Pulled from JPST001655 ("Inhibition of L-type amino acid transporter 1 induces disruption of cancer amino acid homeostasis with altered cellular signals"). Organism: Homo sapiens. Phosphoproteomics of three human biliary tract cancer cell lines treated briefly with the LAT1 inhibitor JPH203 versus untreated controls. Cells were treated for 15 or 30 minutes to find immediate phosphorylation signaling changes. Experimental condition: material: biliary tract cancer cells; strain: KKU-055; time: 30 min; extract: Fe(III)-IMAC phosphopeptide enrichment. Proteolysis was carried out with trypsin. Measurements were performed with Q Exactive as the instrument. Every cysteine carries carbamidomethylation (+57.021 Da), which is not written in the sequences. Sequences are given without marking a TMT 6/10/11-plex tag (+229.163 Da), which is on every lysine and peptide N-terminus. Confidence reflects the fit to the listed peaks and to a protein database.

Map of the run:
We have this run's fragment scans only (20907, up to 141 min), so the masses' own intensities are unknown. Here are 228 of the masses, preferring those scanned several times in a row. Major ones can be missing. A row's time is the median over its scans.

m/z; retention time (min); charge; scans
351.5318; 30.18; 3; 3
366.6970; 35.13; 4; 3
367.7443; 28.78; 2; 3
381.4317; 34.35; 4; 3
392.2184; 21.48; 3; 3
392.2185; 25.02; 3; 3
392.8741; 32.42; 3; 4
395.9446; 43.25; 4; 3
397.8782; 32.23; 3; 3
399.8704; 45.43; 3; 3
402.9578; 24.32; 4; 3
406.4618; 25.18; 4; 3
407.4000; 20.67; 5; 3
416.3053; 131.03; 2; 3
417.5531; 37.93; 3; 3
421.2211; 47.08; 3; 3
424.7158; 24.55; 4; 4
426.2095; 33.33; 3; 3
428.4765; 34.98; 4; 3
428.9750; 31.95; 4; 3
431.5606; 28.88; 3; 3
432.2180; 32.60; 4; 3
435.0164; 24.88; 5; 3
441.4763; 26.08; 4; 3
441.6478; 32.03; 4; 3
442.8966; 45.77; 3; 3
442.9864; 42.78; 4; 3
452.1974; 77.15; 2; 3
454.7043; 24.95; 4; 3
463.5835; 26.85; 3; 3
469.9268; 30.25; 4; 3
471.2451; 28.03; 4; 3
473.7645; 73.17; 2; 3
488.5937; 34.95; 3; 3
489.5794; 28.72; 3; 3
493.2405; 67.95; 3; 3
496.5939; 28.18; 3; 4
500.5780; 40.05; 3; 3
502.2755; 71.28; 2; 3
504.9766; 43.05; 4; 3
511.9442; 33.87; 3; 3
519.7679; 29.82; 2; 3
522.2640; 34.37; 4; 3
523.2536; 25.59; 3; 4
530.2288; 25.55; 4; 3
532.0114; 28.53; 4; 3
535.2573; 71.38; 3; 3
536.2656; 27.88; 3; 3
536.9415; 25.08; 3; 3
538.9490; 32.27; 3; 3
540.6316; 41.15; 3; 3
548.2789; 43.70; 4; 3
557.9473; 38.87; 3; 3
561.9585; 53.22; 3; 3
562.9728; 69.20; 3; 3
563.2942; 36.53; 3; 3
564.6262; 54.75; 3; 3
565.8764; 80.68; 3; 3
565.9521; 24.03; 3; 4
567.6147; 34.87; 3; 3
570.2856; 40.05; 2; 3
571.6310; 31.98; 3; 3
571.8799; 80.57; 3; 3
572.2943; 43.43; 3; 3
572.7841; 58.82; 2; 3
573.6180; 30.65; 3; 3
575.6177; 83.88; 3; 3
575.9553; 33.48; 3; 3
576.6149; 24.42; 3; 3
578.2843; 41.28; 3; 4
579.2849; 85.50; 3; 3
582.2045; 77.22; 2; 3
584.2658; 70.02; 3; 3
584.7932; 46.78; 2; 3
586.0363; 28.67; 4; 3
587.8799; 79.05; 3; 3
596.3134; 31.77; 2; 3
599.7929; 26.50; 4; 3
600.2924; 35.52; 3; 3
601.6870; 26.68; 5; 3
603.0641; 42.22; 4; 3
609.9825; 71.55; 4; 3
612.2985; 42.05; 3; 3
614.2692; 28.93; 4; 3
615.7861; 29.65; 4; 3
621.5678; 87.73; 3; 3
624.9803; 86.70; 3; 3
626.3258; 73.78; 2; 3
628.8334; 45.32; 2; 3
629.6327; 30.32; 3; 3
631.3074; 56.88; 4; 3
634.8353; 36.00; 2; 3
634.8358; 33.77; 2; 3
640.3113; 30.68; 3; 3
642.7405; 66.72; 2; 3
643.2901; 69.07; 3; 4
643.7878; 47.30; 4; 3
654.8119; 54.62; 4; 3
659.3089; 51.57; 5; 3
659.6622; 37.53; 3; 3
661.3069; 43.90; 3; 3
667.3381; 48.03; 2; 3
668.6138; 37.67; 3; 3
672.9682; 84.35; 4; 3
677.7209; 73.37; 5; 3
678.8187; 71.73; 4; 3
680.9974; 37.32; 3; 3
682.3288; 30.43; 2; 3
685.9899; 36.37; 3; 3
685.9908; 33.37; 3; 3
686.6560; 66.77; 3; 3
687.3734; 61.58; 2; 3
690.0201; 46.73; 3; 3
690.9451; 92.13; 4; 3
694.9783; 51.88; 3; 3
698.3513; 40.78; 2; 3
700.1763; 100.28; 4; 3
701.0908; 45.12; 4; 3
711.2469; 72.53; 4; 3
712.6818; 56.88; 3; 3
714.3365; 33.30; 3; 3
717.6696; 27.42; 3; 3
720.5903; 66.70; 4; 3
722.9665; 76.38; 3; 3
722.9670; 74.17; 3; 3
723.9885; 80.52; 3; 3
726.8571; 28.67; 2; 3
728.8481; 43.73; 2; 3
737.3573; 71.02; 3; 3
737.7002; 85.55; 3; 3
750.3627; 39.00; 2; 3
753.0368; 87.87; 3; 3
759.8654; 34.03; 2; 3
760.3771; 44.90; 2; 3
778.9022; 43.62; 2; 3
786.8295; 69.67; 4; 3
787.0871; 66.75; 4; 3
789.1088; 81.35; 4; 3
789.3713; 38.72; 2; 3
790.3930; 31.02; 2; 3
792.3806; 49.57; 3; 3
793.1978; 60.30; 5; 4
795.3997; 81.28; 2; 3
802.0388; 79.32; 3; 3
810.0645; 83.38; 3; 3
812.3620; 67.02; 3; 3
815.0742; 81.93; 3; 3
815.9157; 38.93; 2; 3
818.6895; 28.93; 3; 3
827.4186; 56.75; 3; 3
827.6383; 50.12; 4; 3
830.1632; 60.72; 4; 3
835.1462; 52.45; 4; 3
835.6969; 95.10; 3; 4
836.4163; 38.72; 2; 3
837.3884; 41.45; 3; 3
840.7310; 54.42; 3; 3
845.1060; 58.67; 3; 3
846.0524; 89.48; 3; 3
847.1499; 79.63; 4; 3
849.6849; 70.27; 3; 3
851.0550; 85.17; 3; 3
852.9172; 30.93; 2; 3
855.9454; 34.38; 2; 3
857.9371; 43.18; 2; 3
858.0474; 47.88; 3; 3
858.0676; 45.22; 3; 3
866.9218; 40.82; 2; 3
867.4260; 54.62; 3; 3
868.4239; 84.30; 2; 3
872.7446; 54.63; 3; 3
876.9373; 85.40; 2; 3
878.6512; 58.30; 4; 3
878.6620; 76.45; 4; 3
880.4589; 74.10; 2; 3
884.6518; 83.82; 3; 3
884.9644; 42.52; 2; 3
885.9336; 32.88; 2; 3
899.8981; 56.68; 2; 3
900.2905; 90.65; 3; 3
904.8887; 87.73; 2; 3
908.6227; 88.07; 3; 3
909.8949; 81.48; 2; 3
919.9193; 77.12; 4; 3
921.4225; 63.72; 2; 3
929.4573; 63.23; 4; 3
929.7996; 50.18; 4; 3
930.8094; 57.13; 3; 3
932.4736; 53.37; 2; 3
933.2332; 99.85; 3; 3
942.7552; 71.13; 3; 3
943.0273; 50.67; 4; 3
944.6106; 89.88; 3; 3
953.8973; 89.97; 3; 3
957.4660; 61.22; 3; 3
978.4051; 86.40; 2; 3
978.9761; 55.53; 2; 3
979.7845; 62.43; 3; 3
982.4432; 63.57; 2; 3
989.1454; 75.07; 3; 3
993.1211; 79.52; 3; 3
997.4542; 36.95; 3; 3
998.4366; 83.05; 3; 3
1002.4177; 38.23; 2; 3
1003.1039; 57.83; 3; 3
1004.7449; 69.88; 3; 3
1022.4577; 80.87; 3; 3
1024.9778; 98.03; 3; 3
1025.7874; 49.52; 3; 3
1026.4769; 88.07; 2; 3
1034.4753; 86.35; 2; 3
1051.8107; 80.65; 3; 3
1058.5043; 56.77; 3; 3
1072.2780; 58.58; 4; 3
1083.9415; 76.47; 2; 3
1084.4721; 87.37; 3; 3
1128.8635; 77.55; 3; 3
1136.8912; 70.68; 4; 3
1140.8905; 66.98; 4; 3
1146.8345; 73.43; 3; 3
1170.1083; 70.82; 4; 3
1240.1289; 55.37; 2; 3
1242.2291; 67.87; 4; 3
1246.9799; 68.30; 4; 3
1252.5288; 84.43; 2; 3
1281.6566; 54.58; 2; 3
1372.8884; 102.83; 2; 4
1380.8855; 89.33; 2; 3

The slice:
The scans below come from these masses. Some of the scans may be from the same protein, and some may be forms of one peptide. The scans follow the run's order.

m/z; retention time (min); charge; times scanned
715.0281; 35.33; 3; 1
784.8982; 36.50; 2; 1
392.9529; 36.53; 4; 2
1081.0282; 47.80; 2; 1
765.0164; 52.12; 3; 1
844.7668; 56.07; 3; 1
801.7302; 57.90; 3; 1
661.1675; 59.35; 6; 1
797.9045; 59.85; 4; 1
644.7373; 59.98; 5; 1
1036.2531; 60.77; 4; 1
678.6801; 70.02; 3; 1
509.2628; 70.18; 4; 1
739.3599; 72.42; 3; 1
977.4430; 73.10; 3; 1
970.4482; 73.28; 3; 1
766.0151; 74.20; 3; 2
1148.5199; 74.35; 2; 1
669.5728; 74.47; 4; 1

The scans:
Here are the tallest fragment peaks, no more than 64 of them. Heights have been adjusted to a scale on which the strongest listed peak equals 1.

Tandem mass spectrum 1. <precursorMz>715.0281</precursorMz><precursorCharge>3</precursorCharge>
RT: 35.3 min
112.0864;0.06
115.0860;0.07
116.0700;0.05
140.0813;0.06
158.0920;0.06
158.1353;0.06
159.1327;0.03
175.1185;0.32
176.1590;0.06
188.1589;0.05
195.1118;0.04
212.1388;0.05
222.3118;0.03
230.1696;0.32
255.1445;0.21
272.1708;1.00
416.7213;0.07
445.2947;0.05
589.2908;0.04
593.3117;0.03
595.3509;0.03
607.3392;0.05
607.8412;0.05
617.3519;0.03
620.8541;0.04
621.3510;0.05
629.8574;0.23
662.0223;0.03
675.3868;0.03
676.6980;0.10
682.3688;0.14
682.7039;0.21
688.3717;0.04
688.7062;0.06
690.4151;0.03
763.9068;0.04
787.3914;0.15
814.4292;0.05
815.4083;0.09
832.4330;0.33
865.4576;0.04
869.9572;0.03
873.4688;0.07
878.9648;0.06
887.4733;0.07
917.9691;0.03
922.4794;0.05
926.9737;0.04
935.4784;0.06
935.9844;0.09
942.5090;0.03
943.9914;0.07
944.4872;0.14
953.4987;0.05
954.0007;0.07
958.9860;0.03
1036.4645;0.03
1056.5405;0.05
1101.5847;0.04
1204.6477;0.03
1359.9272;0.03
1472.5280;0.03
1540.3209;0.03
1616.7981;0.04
Match: TRETDKS[Phospho]PTSTEPR
Conf.: fairly confident
Source protein: Centriole, cilia and spindle-associated protein (CCSAP, Q6IQ19)
Assignments: y1 (175.1185), y2 (272.1708), y5 (589.2908), y7 (787.3914), b5 (832.4330), b5^2+ (416.7213), b6^2+ (595.3509), y1-17 (158.0920), y2-17 (255.1445), y9-98^2+ (607.3392), b5-18 (814.4292), b5-17 (815.4083), b7-98^2+ (629.8574), b12-98^2+ (887.4733), prec-98^3+ (682.3688), immonium R-17 (112.0864), whole tag (230.1696), y9-98^2+ iso1 (607.8412), prec-98^3+ iso1 (682.7039)

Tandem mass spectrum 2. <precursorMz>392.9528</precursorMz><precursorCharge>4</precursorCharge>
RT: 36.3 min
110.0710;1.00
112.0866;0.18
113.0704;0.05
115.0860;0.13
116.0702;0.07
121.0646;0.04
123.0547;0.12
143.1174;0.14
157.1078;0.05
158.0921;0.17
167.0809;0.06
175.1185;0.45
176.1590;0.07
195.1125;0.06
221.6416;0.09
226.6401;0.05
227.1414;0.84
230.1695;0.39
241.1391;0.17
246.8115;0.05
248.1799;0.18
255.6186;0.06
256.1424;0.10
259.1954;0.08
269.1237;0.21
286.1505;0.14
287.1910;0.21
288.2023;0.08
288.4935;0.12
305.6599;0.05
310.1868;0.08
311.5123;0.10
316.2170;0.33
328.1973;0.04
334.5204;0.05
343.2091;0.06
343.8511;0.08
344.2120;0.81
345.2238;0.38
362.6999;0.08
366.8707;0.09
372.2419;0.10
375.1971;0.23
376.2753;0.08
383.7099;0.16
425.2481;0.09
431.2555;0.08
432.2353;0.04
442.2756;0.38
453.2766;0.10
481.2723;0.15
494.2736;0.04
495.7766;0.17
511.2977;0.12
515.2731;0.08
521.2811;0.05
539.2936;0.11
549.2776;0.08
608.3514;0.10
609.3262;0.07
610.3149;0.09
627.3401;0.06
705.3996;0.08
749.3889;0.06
Match: GGHERPPS[Phospho]PGLR
Conf.: confident
Source protein: Pleckstrin homology-like domain family B member 1 (PHLDB1, Q86UU1)
Assignments: y1 (175.1185), y2 (288.2023), y3 (345.2238), y4 (442.2756), y4^2+ (221.6416), b1 (287.1910), b2 (344.2120), b3 (481.2723), b3^2+ (241.1391), b4 (610.3149), b4^2+ (305.6599), b5^2+ (383.7099), b5^3+ (256.1424), b6^2+ (432.2353), b6^3+ (288.4935), y1-18 (157.1078), y1-17 (158.0921), y3-17 (328.1973), y4-17 (425.2481), y5-98 (511.2977), y6-98 (608.3514), y7-98 (705.3996), y8-98^2+ (431.2555), y9-98^2+ (495.7766), b5-17 (749.3889), b5-17^2+ (375.1971), b8-98^2+ (515.2731), a1 (259.1954), a2 (316.2170), a3 (453.2766), PP internal (195.1125), ER internal (286.1505), immonium H (110.0710), immonium R-17 (112.0866), whole tag (230.1695)

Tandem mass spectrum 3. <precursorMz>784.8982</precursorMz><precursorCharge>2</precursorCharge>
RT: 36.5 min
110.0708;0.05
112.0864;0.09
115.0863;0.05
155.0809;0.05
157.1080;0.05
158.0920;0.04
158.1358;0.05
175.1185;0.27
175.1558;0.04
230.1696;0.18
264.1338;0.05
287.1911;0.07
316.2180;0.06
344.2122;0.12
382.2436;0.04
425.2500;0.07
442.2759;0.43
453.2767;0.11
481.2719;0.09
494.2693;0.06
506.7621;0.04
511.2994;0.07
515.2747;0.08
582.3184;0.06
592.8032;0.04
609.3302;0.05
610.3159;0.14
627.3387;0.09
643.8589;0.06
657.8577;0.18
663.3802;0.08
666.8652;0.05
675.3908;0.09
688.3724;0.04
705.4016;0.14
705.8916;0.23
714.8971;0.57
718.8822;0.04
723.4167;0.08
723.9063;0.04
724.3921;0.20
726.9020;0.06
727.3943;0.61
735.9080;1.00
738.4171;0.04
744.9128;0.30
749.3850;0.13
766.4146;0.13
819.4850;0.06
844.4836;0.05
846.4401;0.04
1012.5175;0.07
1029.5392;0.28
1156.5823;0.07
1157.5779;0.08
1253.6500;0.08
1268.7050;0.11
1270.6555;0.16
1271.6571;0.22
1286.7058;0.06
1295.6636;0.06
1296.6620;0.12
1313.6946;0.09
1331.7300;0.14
Same neutral mass as scan 2, at another charge and at about the same time. Shared peaks include that scan's b1, b2, b3, b4, y1 and y4.
Match: GGHERPPS[Phospho]PGLR
Conf.: confident
Source protein: Pleckstrin homology-like domain family B member 1 (PHLDB1, Q86UU1)
Assignments: y1 (175.1185), y4 (442.2759), b1 (287.1911), b2 (344.2122), b3 (481.2719), b4 (610.3159), b5 (766.4146), y1-18 (157.1080), y1-17 (158.0920), y4-17 (425.2500), y5-98 (511.2994), y7-98 (705.4016), b5-17 (749.3850), b6-17 (846.4401), b8-98 (1029.5392), b8-98^2+ (515.2747), a2 (316.2180), a3 (453.2767), a4 (582.3184), a5 (738.4171), prec-98^2+ (735.9080), PG internal (155.0809), immonium H (110.0708), immonium R-17 (112.0864), whole tag (230.1696)

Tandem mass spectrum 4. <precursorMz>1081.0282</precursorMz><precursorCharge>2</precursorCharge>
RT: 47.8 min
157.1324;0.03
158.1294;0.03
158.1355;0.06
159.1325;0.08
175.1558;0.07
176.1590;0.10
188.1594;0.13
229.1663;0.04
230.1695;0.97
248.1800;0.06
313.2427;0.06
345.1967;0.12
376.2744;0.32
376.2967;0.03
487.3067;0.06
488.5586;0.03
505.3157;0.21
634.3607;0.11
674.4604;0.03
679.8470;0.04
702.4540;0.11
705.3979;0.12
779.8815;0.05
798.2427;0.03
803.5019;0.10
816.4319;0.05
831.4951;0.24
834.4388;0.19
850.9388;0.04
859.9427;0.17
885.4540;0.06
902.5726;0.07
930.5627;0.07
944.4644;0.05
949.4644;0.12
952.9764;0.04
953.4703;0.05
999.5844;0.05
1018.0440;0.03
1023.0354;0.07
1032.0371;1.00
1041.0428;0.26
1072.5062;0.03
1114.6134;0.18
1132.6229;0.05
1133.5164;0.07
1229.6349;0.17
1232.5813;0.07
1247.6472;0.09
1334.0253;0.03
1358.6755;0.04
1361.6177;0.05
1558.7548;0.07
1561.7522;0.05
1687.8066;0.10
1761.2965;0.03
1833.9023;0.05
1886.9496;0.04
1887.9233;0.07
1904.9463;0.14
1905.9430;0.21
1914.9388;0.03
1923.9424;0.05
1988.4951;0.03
Match: DKEVS[Phospho]DDEAEEK
Conf.: confident
Source protein: Heat shock protein HSP 90-alpha (HSP90AA1, P07900)
Assignments: y1 (376.2744), y2 (505.3157), y3 (634.3607), y4 (705.3979), y5 (834.4388), y6 (949.4644), b1 (345.1967), b2 (702.4540), b3 (831.4951), b4 (930.5627), y2-18 (487.3067), y5-18 (816.4319), y8-98 (1133.5164), y9-98 (1232.5813), y10-98 (1361.6177), y11-98^2+ (859.9427), b5-98 (999.5844), b6-98 (1114.6134), b7-98 (1229.6349), b8-98 (1358.6755), b8-98^2+ (679.8470), b10-98 (1558.7548), b10-98^2+ (779.8815), b11-98 (1687.8066), a2 (674.4604), a3 (803.5019), a4 (902.5726), prec-98^2+ (1032.0371), prec-17^2+ (1072.5062), whole tag (230.1695)

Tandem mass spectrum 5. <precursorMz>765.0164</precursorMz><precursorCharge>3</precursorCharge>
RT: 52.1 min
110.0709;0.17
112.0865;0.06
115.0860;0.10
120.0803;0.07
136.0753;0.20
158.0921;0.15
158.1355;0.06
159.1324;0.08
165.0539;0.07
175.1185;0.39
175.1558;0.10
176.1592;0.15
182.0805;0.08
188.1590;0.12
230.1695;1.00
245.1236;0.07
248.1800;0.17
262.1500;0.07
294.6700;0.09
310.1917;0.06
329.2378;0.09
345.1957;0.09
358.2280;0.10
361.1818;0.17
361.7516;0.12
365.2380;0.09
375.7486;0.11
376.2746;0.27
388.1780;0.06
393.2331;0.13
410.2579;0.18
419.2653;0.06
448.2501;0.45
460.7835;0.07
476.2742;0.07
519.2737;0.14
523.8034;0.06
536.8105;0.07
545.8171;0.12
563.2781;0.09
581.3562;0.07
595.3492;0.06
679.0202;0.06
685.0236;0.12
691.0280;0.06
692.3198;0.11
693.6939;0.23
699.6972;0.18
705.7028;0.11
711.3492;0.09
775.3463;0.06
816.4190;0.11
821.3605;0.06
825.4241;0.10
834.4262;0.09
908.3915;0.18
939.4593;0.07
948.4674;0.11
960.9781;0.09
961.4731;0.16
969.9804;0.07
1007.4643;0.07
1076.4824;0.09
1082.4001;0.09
Match: YKS[Phospho]TTS[Phospho]VSEEDVSSR
Conf.: tentative
Other possibilities: YKST[Phospho]TS[Phospho]VSEEDVSSR [doubtful]; YKS[Phospho]TT[Phospho]SVSEEDVSSR [doubtful]
Source protein: PRKC apoptosis WT1 regulator protein (PAWR, Q96IZ0)
Assignments for the first candidate: y1 (175.1185), y2 (262.1500), y4 (448.2501), y5 (563.2781), y6 (692.3198), y7 (821.3605), y8 (908.3915), y9 (1007.4643), b1 (393.2331), b2^2+ (375.7486), y1-17 (158.0921), y2-17 (245.1236), y10-98 (1076.4824), b3-98^2+ (410.2579), b4-98^2+ (460.7835), a1 (365.2380), immonium R-17 (112.0865), immonium Y (136.0753), whole tag (230.1695)

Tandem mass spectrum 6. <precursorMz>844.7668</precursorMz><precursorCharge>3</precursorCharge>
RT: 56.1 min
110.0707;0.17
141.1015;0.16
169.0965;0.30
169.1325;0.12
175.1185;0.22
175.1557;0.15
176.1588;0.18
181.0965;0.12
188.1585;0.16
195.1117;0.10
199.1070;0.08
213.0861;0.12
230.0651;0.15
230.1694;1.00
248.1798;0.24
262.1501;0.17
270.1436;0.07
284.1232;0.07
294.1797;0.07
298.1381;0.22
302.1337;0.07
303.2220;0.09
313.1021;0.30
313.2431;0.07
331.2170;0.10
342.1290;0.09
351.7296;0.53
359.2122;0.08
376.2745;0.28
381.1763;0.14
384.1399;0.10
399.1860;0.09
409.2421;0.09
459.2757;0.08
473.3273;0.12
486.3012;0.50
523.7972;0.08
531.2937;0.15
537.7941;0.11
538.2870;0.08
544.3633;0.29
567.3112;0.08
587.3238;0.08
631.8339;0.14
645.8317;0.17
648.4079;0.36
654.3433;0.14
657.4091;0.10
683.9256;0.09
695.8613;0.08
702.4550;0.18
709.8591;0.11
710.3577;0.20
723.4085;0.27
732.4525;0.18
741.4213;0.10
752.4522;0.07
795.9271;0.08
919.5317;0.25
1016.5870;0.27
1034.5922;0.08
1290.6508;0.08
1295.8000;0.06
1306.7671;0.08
Match: KDNEESEQPPVPGT[Phospho]PTLR
Conf.: fairly confident
Source protein: ATP-binding cassette sub-family C member 4 (ABCC4, O15439)
Assignments: y1 (175.1185), y4 (486.3012), b2 (702.4550), b2^2+ (351.7296), b5^2+ (537.7941), b7 (1290.6508), b7^2+ (645.8317), b8^2+ (709.8591), y7-98 (723.4085), y9-98 (919.5317), y10-98 (1016.5870), PPV internal (294.1797), whole tag (230.1694)

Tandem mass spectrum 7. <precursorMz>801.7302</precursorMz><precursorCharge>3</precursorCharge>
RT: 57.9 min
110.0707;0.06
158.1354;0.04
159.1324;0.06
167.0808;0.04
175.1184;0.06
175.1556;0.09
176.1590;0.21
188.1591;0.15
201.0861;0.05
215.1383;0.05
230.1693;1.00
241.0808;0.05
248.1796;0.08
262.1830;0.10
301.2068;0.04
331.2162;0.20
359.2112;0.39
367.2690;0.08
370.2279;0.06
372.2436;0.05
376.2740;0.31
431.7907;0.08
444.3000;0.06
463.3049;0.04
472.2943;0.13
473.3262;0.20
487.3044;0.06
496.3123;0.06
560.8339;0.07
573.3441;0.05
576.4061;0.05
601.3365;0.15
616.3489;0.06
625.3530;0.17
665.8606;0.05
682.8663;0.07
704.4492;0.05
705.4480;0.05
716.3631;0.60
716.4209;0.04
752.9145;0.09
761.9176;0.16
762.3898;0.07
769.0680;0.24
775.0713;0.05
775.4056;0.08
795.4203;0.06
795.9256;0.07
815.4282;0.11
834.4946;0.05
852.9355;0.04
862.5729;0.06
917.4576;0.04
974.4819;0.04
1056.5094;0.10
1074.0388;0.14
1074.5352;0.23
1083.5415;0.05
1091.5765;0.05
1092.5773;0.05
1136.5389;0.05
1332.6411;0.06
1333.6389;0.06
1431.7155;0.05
Match: EIEDVGS[Phospho]DEEEEKK
Conf.: confident
Source protein: Heat shock protein HSP 90-alpha (HSP90AA1, P07900) (or a close relative)
Assignments: y1 (376.2740), y2^2+ (367.2690), y3 (862.5729), y3^2+ (431.7907), y4^2+ (496.3123), y5^2+ (560.8339), y6^2+ (625.3530), y7^2+ (682.8663), b1 (359.2112), b2 (472.2943), b3 (601.3365), b4 (716.3631), b5 (815.4282), y4-18^2+ (487.3044), y6-18^2+ (616.3489), y10-98^2+ (795.4203), y11-98^2+ (852.9355), y12-98^2+ (917.4576), b8-98 (1056.5094), a1 (331.2162), a2 (444.3000), a3 (573.3441), prec-98^3+ (769.0680), whole tag (230.1693), y10-98^2+ iso1 (795.9256)

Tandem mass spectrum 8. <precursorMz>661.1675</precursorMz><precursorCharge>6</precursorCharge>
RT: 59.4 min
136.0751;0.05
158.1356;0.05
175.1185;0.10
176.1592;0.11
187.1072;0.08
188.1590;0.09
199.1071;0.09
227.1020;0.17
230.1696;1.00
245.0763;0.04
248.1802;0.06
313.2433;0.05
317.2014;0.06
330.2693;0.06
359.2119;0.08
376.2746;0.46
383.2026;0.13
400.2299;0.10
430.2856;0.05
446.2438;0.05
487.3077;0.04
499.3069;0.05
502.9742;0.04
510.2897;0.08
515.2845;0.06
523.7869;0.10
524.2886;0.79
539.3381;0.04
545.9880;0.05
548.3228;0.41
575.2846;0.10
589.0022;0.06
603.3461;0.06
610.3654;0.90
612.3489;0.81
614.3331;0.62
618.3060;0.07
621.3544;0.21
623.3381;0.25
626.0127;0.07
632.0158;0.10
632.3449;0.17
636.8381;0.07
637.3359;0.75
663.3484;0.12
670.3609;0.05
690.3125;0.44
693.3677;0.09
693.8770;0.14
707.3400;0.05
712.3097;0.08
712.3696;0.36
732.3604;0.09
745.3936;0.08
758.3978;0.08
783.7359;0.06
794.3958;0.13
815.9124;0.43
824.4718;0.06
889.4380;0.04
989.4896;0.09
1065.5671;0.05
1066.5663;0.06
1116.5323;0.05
Match: ESEDKPEIEDVGS[Phospho]DEEEEKKDGDK
Conf.: confident
Source protein: Heat shock protein HSP 90-alpha (HSP90AA1, P07900)
Assignments: y1 (376.2746), y3 (548.3228), y4 (663.3484), y7^3+ (502.9742), y8^3+ (545.9880), y9^3+ (589.0022), y10^3+ (632.0158), y11^3+ (670.3609), b1 (359.2119), b2 (446.2438), b3 (575.2846), b4 (690.3125), b5^2+ (524.2886), b7^2+ (637.3359), b8^2+ (693.8770), b9^2+ (758.3978), b10^2+ (815.9124), b5-18^2+ (515.2845), EEEK internal (745.3936), whole tag (230.1696), y10^3+ iso1 (632.3449)

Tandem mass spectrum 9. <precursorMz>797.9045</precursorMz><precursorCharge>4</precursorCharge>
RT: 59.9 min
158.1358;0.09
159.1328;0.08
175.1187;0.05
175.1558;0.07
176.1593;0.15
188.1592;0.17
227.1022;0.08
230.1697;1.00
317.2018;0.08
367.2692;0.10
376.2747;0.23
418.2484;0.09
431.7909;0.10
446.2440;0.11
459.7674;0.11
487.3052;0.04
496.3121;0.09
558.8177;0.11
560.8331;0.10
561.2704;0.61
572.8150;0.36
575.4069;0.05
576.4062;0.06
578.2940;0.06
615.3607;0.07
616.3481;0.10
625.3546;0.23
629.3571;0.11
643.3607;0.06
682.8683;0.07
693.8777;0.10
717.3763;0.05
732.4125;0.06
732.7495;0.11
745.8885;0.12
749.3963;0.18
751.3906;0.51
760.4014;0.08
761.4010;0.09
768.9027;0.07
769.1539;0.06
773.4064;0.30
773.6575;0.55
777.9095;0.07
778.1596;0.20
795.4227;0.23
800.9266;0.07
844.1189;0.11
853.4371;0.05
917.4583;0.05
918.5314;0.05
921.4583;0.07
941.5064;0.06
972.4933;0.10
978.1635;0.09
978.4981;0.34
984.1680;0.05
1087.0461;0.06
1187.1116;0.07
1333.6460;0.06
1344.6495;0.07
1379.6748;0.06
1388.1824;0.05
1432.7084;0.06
Compared with scan 7, the neutral mass is about 785.42 Da heavier. The peaks in common include scan 7's y1, y2^2+, y3^2+, y4^2+, y5^2+, y6^2+ and y7^2+.
Match: SEDKPEIEDVGS[Phospho]DEEEEKK
Conf.: confident
Source protein: Heat shock protein HSP 90-alpha (HSP90AA1, P07900)
Assignments: y1 (376.2747), y2^2+ (367.2692), y3^2+ (431.7909), y4^2+ (496.3121), y5^2+ (560.8331), y6^2+ (625.3546), y7^2+ (682.8683), b1 (317.2018), b2 (446.2440), b3 (561.2704), b4 (918.5314), b4^2+ (459.7674), b6^2+ (572.8150), b7^2+ (629.3571), b8^2+ (693.8777), b9^2+ (751.3906), b10^2+ (800.9266), y4-18^2+ (487.3052), y6-18^2+ (616.3481), y8-98^2+ (717.3763), y9-98^2+ (745.8885), y10-98^2+ (795.4227), y12-98^2+ (917.4583), y15-98^2+ (1087.0461), b13-98^2+ (921.4583), a2 (418.2484), prec-98^4+ (773.4064), PE internal (227.1022), whole tag (230.1697), prec-98^4+ iso1 (773.6575)

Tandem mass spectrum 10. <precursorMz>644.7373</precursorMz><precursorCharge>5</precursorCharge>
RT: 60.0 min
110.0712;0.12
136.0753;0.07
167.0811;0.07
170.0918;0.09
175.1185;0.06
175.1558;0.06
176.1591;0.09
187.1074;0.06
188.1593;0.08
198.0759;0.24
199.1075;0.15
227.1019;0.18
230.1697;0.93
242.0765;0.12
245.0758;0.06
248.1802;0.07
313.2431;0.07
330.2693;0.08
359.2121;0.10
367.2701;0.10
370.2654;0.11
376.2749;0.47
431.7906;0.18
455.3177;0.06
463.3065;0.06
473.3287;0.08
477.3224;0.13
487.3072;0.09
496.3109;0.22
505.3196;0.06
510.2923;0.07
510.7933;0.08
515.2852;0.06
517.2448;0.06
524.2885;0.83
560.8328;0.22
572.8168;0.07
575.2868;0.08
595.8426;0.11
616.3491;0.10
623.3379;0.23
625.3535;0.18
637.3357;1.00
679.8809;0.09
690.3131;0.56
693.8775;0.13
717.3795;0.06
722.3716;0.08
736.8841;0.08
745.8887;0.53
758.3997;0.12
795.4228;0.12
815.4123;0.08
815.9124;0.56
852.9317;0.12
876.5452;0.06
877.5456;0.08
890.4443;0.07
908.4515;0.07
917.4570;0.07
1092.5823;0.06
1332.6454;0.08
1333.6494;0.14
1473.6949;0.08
Against scan 9, this peptide measures about 31.06 Da heavier. Shared peaks include that scan's y1, y2^2+, y3^2+, y4^2+, y5^2+ and y6^2+.
Match: ESEDKPEIEDVGS[Dehydrated]DEEEEKK
Conf.: leaning
Other possibilities: ESEDKPEIEDVGSD[Dehydrated]EEEEKK [doubtful]
Source protein: Heat shock protein HSP 90-alpha (HSP90AA1, P07900)
Assignments for the first candidate: y1 (376.2749), y2^2+ (367.2701), y3^2+ (431.7906), y4^2+ (496.3109), y5^2+ (560.8328), y6^2+ (625.3535), y8^2+ (717.3795), y9^2+ (745.8887), y10^2+ (795.4228), y11^2+ (852.9317), y12^2+ (917.4570), b1 (359.2121), b3 (575.2868), b4 (690.3131), b5^2+ (524.2885), b6^2+ (572.8168), b7^2+ (637.3357), b8^2+ (693.8775), b9^2+ (758.3997), b10^2+ (815.9124), y4-18^2+ (487.3072), y6-18^2+ (616.3491), y9-18^2+ (736.8841), y12-18^2+ (908.4515), b5-18^2+ (515.2852), PE-28 internal (199.1075), PE internal (227.1019), GS[Dehydrated]D internal (242.0765), ED internal (245.0758), KP internal (455.3177), whole tag (230.1697)

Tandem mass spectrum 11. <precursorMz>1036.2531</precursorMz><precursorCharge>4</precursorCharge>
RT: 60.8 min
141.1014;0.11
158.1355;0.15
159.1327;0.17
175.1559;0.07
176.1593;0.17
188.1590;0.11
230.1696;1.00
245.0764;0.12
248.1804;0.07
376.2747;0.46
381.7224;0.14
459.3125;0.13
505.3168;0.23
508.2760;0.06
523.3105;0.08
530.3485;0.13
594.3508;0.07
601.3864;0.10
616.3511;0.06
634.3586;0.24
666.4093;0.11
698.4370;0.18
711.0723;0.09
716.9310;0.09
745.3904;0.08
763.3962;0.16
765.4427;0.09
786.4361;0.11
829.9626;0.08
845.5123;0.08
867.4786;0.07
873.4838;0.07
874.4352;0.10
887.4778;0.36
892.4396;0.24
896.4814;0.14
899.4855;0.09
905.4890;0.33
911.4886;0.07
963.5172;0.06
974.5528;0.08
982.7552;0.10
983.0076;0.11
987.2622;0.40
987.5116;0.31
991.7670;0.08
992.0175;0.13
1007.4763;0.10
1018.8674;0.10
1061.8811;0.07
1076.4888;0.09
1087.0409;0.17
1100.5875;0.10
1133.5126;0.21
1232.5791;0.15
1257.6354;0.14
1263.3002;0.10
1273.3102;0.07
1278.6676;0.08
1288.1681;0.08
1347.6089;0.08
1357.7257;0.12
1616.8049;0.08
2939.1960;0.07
Match: EKEEKES[Phospho]EDKPEIEDVGS[Phospho]DEEEEK
Conf.: confident
Source protein: Heat shock protein HSP 90-alpha (HSP90AA1, P07900)
Assignments: y1 (376.2747), y2 (505.3168), y3 (634.3586), y4 (763.3962), y5 (892.4396), y6 (1007.4763), b3 (845.5123), b4 (974.5528), b5^2+ (666.4093), y3-18 (616.3511), y4-18 (745.3904), y5-18 (874.4352), y7-98 (1076.4888), y8-98 (1133.5126), y9-98 (1232.5791), y10-98 (1347.6089), y15-98^2+ (1087.0409), b7-98^2+ (765.4427), b8-98^2+ (829.9626), b9-98^2+ (887.4778), b15-98^2+ (1357.7257), whole tag (230.1696)

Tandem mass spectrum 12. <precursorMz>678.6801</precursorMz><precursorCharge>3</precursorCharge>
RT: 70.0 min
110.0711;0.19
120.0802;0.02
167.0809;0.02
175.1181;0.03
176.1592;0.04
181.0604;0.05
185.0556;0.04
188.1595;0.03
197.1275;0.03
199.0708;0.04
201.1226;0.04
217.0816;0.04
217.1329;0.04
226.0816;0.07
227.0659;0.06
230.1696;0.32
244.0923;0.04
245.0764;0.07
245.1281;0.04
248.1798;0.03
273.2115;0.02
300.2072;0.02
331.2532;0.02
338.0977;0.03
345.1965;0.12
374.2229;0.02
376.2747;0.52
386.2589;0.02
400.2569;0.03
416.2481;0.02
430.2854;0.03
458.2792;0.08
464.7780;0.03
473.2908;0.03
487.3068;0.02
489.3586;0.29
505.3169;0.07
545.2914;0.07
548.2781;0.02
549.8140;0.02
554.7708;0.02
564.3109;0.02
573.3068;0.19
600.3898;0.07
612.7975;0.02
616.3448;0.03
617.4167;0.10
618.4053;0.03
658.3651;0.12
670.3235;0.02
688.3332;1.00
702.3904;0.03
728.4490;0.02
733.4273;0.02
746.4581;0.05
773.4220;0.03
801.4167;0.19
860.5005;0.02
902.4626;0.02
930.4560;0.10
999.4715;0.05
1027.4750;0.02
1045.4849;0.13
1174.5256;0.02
Match: DLDDIEDENEQLK
Conf.: confident
Source protein: PRKC apoptosis WT1 regulator protein (PAWR, Q96IZ0)
Assignments: y1 (376.2747), y2 (489.3586), y3 (617.4167), y4 (746.4581), y5 (860.5005), b1 (345.1965), b2 (458.2792), b3 (573.3068), b4 (688.3332), b5 (801.4167), b6 (930.4560), b7 (1045.4849), b8 (1174.5256), y3-17 (600.3898), y4-18 (728.4490), b4-18 (670.3235), b7-18 (1027.4750), a2 (430.2854), a5 (773.4220), a6 (902.4626), ED-28 internal (217.0816), EN-18 internal (226.0816), ED-18 internal (227.0659), EN internal (244.0923), ED internal (245.0764), whole tag (230.1696)

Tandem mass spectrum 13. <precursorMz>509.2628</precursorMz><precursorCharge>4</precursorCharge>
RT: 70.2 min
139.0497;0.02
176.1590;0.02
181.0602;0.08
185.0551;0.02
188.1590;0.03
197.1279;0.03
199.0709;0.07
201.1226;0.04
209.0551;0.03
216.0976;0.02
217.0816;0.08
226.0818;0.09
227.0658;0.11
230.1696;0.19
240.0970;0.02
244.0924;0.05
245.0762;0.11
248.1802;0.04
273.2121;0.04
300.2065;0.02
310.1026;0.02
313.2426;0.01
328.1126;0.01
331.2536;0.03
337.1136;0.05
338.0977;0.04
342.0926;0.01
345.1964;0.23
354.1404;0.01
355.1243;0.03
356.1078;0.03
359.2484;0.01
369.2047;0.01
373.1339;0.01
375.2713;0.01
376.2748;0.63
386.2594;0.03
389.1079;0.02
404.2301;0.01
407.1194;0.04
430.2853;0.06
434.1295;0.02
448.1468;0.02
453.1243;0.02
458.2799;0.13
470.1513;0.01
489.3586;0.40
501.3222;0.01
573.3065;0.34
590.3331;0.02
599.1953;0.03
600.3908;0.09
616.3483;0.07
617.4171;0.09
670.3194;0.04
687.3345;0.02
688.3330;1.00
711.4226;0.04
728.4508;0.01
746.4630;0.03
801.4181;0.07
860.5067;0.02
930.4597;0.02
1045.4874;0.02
Same neutral mass as scan 12, at another charge and at about the same time. Shared peaks include scan 12's b5, b6, b7, y1, y2, y3, y4 and y5.
Match: DLDDIEDENEQLK
Conf.: confident
Source protein: PRKC apoptosis WT1 regulator protein (PAWR, Q96IZ0)
Assignments: y1 (376.2748), y2 (489.3586), y3 (617.4171), y4 (746.4630), y5 (860.5067), b1 (345.1964), b2 (458.2799), b3 (573.3065), b4 (688.3330), b5 (801.4181), b6 (930.4597), b7 (1045.4874), y1-17 (359.2484), y3-17 (600.3908), y4-18 (728.4508), b4-18 (670.3194), a2 (430.2853), EN-28 internal (216.0976), ED-28 internal (217.0816), EN-18 internal (226.0818), ED-18 internal (227.0658), EN internal (244.0924), ED internal (245.0762), ENE-18 internal (355.1243), ENE internal (373.1339), whole tag (230.1696)

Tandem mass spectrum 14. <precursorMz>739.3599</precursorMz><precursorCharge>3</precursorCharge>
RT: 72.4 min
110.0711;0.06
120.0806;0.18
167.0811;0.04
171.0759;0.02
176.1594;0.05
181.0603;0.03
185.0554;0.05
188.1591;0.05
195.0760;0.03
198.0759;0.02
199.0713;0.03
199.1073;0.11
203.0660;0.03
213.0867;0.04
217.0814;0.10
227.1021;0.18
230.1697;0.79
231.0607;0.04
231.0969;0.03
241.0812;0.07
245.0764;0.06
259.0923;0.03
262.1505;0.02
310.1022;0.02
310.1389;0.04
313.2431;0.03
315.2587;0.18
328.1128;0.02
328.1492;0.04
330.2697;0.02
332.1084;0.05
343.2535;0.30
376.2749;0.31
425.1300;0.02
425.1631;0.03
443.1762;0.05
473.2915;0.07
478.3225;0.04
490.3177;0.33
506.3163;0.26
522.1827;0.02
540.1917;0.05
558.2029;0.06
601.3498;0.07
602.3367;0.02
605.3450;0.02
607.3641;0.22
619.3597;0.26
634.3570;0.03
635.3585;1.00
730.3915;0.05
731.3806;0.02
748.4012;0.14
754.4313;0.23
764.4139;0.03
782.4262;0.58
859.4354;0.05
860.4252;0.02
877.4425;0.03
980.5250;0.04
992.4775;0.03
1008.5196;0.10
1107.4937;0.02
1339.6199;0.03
Match: IYEFPETDDEEENK
Conf.: confident
Source protein: Septin-7 (SEPTIN7, Q16181)
Assignments: y1 (376.2749), y2 (490.3177), y3 (619.3597), y4 (748.4012), y5 (877.4425), y6 (992.4775), y7 (1107.4937), b1 (343.2535), b2 (506.3163), b3 (635.3585), b4 (782.4262), b6 (1008.5196), b9 (1339.6199), y2-17 (473.2915), y3-18 (601.3498), y3-17 (602.3367), y4-18 (730.3915), y4-17 (731.3806), y5-18 (859.4354), y5-17 (860.4252), b4-18 (764.4139), a1 (315.2587), a2 (478.3225), a3 (607.3641), a4 (754.4313), a6 (980.5250), TD-18 internal (199.0713), PE-28 internal (199.1073), DD-28 internal (203.0660), ET-18 internal (213.0867), TD internal (217.0814), PE internal (227.1021), DD internal (231.0607), ET internal (231.0969), EE-18 internal (241.0812), DE internal (245.0764), EE internal (259.0923), PET-18 internal (310.1389), PET internal (328.1492), TDD internal (332.1084), PETD internal (443.1762), PETDD internal (558.2029), immonium F (120.0806), whole tag (230.1697)

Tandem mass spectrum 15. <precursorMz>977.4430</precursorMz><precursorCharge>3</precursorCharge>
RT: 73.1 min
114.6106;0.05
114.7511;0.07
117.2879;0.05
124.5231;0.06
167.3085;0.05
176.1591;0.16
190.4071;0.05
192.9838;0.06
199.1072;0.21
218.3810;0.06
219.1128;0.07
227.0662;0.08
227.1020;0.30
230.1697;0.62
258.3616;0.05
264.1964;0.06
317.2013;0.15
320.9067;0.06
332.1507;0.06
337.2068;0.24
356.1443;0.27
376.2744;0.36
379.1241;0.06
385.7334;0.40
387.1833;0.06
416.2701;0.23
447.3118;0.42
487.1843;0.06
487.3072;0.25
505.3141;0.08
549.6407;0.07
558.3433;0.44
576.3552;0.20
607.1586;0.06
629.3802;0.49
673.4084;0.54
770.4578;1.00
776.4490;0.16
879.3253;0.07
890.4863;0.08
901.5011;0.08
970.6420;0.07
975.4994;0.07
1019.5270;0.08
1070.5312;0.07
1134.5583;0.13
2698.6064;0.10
Match: SVAAAFNEDEDS[Phospho]EPEEMPPEAK
Conf.: confident
Source protein: PEST proteolytic signal-containing nuclear protein (PCNP, Q8WW12)
Assignments: y1 (376.2744), y2 (447.3118), y3 (576.3552), y4 (673.4084), y4^2+ (337.2068), y5 (770.4578), y5^2+ (385.7334), y6 (901.5011), b1 (317.2013), b2 (416.2701), b3 (487.3072), b4 (558.3433), b5 (629.3802), b6 (776.4490), b7 (890.4863), b8 (1019.5270), b9 (1134.5583), EP-28 internal (199.1072), AF internal (219.1128), EP internal (227.1020), EPE internal (356.1443), PEEM internal (487.1843), whole tag (230.1697)

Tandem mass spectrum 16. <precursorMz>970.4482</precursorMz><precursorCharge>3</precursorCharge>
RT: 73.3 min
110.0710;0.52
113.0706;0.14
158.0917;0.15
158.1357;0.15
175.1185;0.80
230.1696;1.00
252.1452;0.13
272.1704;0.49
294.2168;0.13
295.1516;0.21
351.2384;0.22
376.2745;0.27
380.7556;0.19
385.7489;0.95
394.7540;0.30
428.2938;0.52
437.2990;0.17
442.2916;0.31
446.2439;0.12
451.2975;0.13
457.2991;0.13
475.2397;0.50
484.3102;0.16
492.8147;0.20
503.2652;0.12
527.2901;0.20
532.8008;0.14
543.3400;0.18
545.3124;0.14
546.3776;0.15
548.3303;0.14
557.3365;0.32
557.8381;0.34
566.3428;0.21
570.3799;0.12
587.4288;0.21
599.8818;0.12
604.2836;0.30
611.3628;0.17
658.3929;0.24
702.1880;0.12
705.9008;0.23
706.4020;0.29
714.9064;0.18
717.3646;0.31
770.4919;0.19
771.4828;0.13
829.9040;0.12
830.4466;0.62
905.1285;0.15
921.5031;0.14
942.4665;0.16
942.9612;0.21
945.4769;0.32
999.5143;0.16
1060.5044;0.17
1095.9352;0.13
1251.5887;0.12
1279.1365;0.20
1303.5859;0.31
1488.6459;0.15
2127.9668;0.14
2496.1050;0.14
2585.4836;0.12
Match: KNS[Phospho]ITEIS[Phospho]DNEDDLLEYHR
Conf.: tentative
Other possibilities: KNSIT[Phospho]EIS[Phospho]DNEDDLLEYHR [tentative]
Source protein: Pleckstrin homology-like domain family B member 1 (PHLDB1, Q86UU1)
Assignments for the first candidate: y1 (175.1185), y3 (475.2397), y4 (604.2836), y5 (717.3646), y6 (830.4466), y7 (945.4769), y8 (1060.5044), y10 (1303.5859), b1 (587.4288), b1^2+ (294.2168), b2^2+ (351.2384), y1-17 (158.0917), y2-17 (295.1516), y17-18^2+ (1095.9352), b3-98 (770.4919), b3-98^2+ (385.7489), b4-98^2+ (442.2916), b5-98^2+ (492.8147), b5-18^2+ (532.8008), b6-98^2+ (557.3365), immonium H (110.0710), whole tag (230.1696), b6-98^2+ iso1 (557.8381)

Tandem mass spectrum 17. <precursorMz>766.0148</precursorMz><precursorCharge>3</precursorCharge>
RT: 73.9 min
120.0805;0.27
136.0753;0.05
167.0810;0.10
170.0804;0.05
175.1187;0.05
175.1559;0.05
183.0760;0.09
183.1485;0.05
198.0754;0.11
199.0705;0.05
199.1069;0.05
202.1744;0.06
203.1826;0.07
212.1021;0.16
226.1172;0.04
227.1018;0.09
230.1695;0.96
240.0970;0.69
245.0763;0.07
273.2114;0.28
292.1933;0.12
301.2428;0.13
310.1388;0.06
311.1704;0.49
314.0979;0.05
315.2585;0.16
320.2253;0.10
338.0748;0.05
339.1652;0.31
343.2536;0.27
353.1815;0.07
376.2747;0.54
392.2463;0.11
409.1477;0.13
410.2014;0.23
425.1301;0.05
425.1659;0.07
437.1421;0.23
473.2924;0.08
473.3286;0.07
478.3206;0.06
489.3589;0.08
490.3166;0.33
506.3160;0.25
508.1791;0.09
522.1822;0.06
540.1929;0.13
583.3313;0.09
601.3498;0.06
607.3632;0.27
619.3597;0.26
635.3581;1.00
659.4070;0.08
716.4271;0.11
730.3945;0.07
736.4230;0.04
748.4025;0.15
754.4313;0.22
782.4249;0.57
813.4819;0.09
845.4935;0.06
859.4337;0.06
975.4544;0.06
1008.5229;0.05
Compared with scan 14, this peptide measures about 79.96 Da heavier. Shared peaks include that scan's b2, b3, b4, b6, y1, y2, y3 and y4.
Match: IYEFPET[Phospho]DDEEENK
Conf.: confident
Source protein: Septin-7 (SEPTIN7, Q16181)
Assignments: y1 (376.2747), y2 (490.3166), y3 (619.3597), y4 (748.4025), b1 (343.2536), b2 (506.3160), b3 (635.3581), b4 (782.4249), b6 (1008.5229), y2-17 (473.2924), y3-18 (601.3498), y4-18 (730.3945), y5-18 (859.4337), a1 (315.2585), a2 (478.3206), a3 (607.3632), a4 (754.4313), PE-28 internal (199.1069), PE internal (227.1018), DE internal (245.0763), immonium F (120.0805), immonium Y (136.0753), whole tag (230.1695)

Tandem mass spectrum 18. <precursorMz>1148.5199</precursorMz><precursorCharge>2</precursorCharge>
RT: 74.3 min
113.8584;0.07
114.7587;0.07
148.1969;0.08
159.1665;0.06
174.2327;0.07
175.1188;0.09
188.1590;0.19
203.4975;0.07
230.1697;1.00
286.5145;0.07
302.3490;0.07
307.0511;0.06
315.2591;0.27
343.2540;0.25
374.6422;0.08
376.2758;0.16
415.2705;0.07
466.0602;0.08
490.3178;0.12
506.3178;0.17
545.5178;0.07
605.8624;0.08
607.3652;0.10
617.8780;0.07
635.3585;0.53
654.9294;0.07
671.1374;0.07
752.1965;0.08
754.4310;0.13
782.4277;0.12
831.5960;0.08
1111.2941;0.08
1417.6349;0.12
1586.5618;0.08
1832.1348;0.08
Same neutral mass as scan 17, in a different charge state and at about the same time. Recurring here: scan 17's b1, b2, b3, b4, y1 and y2.
Match: IYEFPET[Phospho]DDEEENK
Conf.: fairly confident
Source protein: Septin-7 (SEPTIN7, Q16181)
Assignments: y1 (376.2758), y2 (490.3178), b1 (343.2540), b2 (506.3178), b3 (635.3585), b4 (782.4277), a1 (315.2591), a3 (607.3652), a4 (754.4310), whole tag (230.1697)

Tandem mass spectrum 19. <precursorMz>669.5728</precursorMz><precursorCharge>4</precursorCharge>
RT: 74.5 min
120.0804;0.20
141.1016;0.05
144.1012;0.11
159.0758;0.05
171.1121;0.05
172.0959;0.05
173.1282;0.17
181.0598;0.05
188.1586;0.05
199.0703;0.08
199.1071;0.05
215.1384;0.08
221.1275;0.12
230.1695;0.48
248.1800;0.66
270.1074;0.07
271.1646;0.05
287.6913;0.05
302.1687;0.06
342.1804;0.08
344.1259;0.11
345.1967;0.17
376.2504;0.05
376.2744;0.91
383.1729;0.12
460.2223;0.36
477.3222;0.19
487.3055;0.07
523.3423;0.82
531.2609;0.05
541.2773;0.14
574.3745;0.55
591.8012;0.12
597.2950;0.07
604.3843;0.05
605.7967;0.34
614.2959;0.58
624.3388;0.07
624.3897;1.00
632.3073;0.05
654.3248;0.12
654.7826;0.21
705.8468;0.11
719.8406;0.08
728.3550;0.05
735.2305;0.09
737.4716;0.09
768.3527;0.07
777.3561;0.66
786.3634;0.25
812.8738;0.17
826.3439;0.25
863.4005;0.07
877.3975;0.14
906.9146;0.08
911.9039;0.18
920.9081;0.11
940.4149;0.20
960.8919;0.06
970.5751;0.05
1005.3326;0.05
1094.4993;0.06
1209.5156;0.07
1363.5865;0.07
Match: DDAT[Phospho]PVRDEPMDAESITFK
Conf.: confident
Source protein: E3 ubiquitin-protein ligase RBBP6 (RBBP6, Q7Z6E9)
Assignments: y1 (376.2744), y2 (523.3423), y3 (624.3897), y4 (737.4716), b1 (345.1967), b2 (460.2223), b3 (531.2609), b9^2+ (654.7826), b12^2+ (826.3439), b4-98 (614.2959), b8-98^2+ (541.2773), b9-98^2+ (605.7967), b10-98^2+ (654.3248), b11-98^2+ (719.8406), b12-98^2+ (777.3561), b13-98^2+ (812.8738), b14-98^2+ (877.3975), b15-98^2+ (920.9081), b15-18^2+ (960.8919), IT internal (215.1384), SIT internal (302.1687), PMD internal (344.1259), PVRDE internal (597.2950), immonium F (120.0804), whole tag (230.1695)

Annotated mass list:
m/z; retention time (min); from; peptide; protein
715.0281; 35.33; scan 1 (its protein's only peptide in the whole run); TRETDKS[Phospho]PTSTEPR; CCSAP (rests on one peptide)
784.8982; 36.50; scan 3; GGHERPPS[Phospho]PGLR; PHLDB1
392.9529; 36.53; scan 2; GGHERPPS[Phospho]PGLR; PHLDB1
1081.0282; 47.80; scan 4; DKEVS[Phospho]DDEAEEK; HSP90AA1
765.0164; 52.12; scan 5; YKS[Phospho]TTS[Phospho]VSEEDVSSR (site uncertain); PAWR
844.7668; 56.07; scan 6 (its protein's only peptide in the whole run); KDNEESEQPPVPGT[Phospho]PTLR; ABCC4 (rests on one peptide)
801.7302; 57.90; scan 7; EIEDVGS[Phospho]DEEEEKK; HSP90AA1 (or a close relative)
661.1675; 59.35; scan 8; ESEDKPEIEDVGS[Phospho]DEEEEKKDGDK; HSP90AA1
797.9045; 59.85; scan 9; SEDKPEIEDVGS[Phospho]DEEEEKK; HSP90AA1
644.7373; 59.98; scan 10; ESEDKPEIEDVGS[Dehydrated]DEEEEKK (site uncertain); HSP90AA1
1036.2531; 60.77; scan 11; EKEEKES[Phospho]EDKPEIEDVGS[Phospho]DEEEEK; HSP90AA1
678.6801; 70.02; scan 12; DLDDIEDENEQLK; PAWR
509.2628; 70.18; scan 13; DLDDIEDENEQLK; PAWR
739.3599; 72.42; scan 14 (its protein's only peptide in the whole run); IYEFPETDDEEENK; SEPTIN7 (rests on one peptide)
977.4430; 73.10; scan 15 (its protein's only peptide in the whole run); SVAAAFNEDEDS[Phospho]EPEEMPPEAK; PCNP (rests on one peptide)
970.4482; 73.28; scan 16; KNS[Phospho]ITEIS[Phospho]DNEDDLLEYHR (site uncertain); PHLDB1
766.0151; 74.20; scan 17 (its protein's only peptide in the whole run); IYEFPET[Phospho]DDEEENK; SEPTIN7 (rests on one peptide)
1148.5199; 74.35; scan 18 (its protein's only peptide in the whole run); IYEFPET[Phospho]DDEEENK; SEPTIN7 (rests on one peptide)
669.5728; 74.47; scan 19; DDAT[Phospho]PVRDEPMDAESITFK; RBBP6

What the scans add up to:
- Scans 2, 3 and 16: 2 peptides of Pleckstrin homology-like domain family B member 1 (PHLDB1, Q86UU1). These scans cover residues 317-328 and 576-594 of its 1377 residues.
- Scans 4, 7, 8, 9, 10 and 11: 6 peptides of Heat shock protein HSP 90-alpha (HSP90AA1, P07900). These scans cover residues 227-238 and 246-274 of its 732 residues. 1 of the peptides could also come from a close relative.
- Scans 5, 12 and 13: 2 peptides of PRKC apoptosis WT1 regulator protein (PAWR, Q96IZ0). These scans cover residues 226-240 and 313-325 of its 340 residues.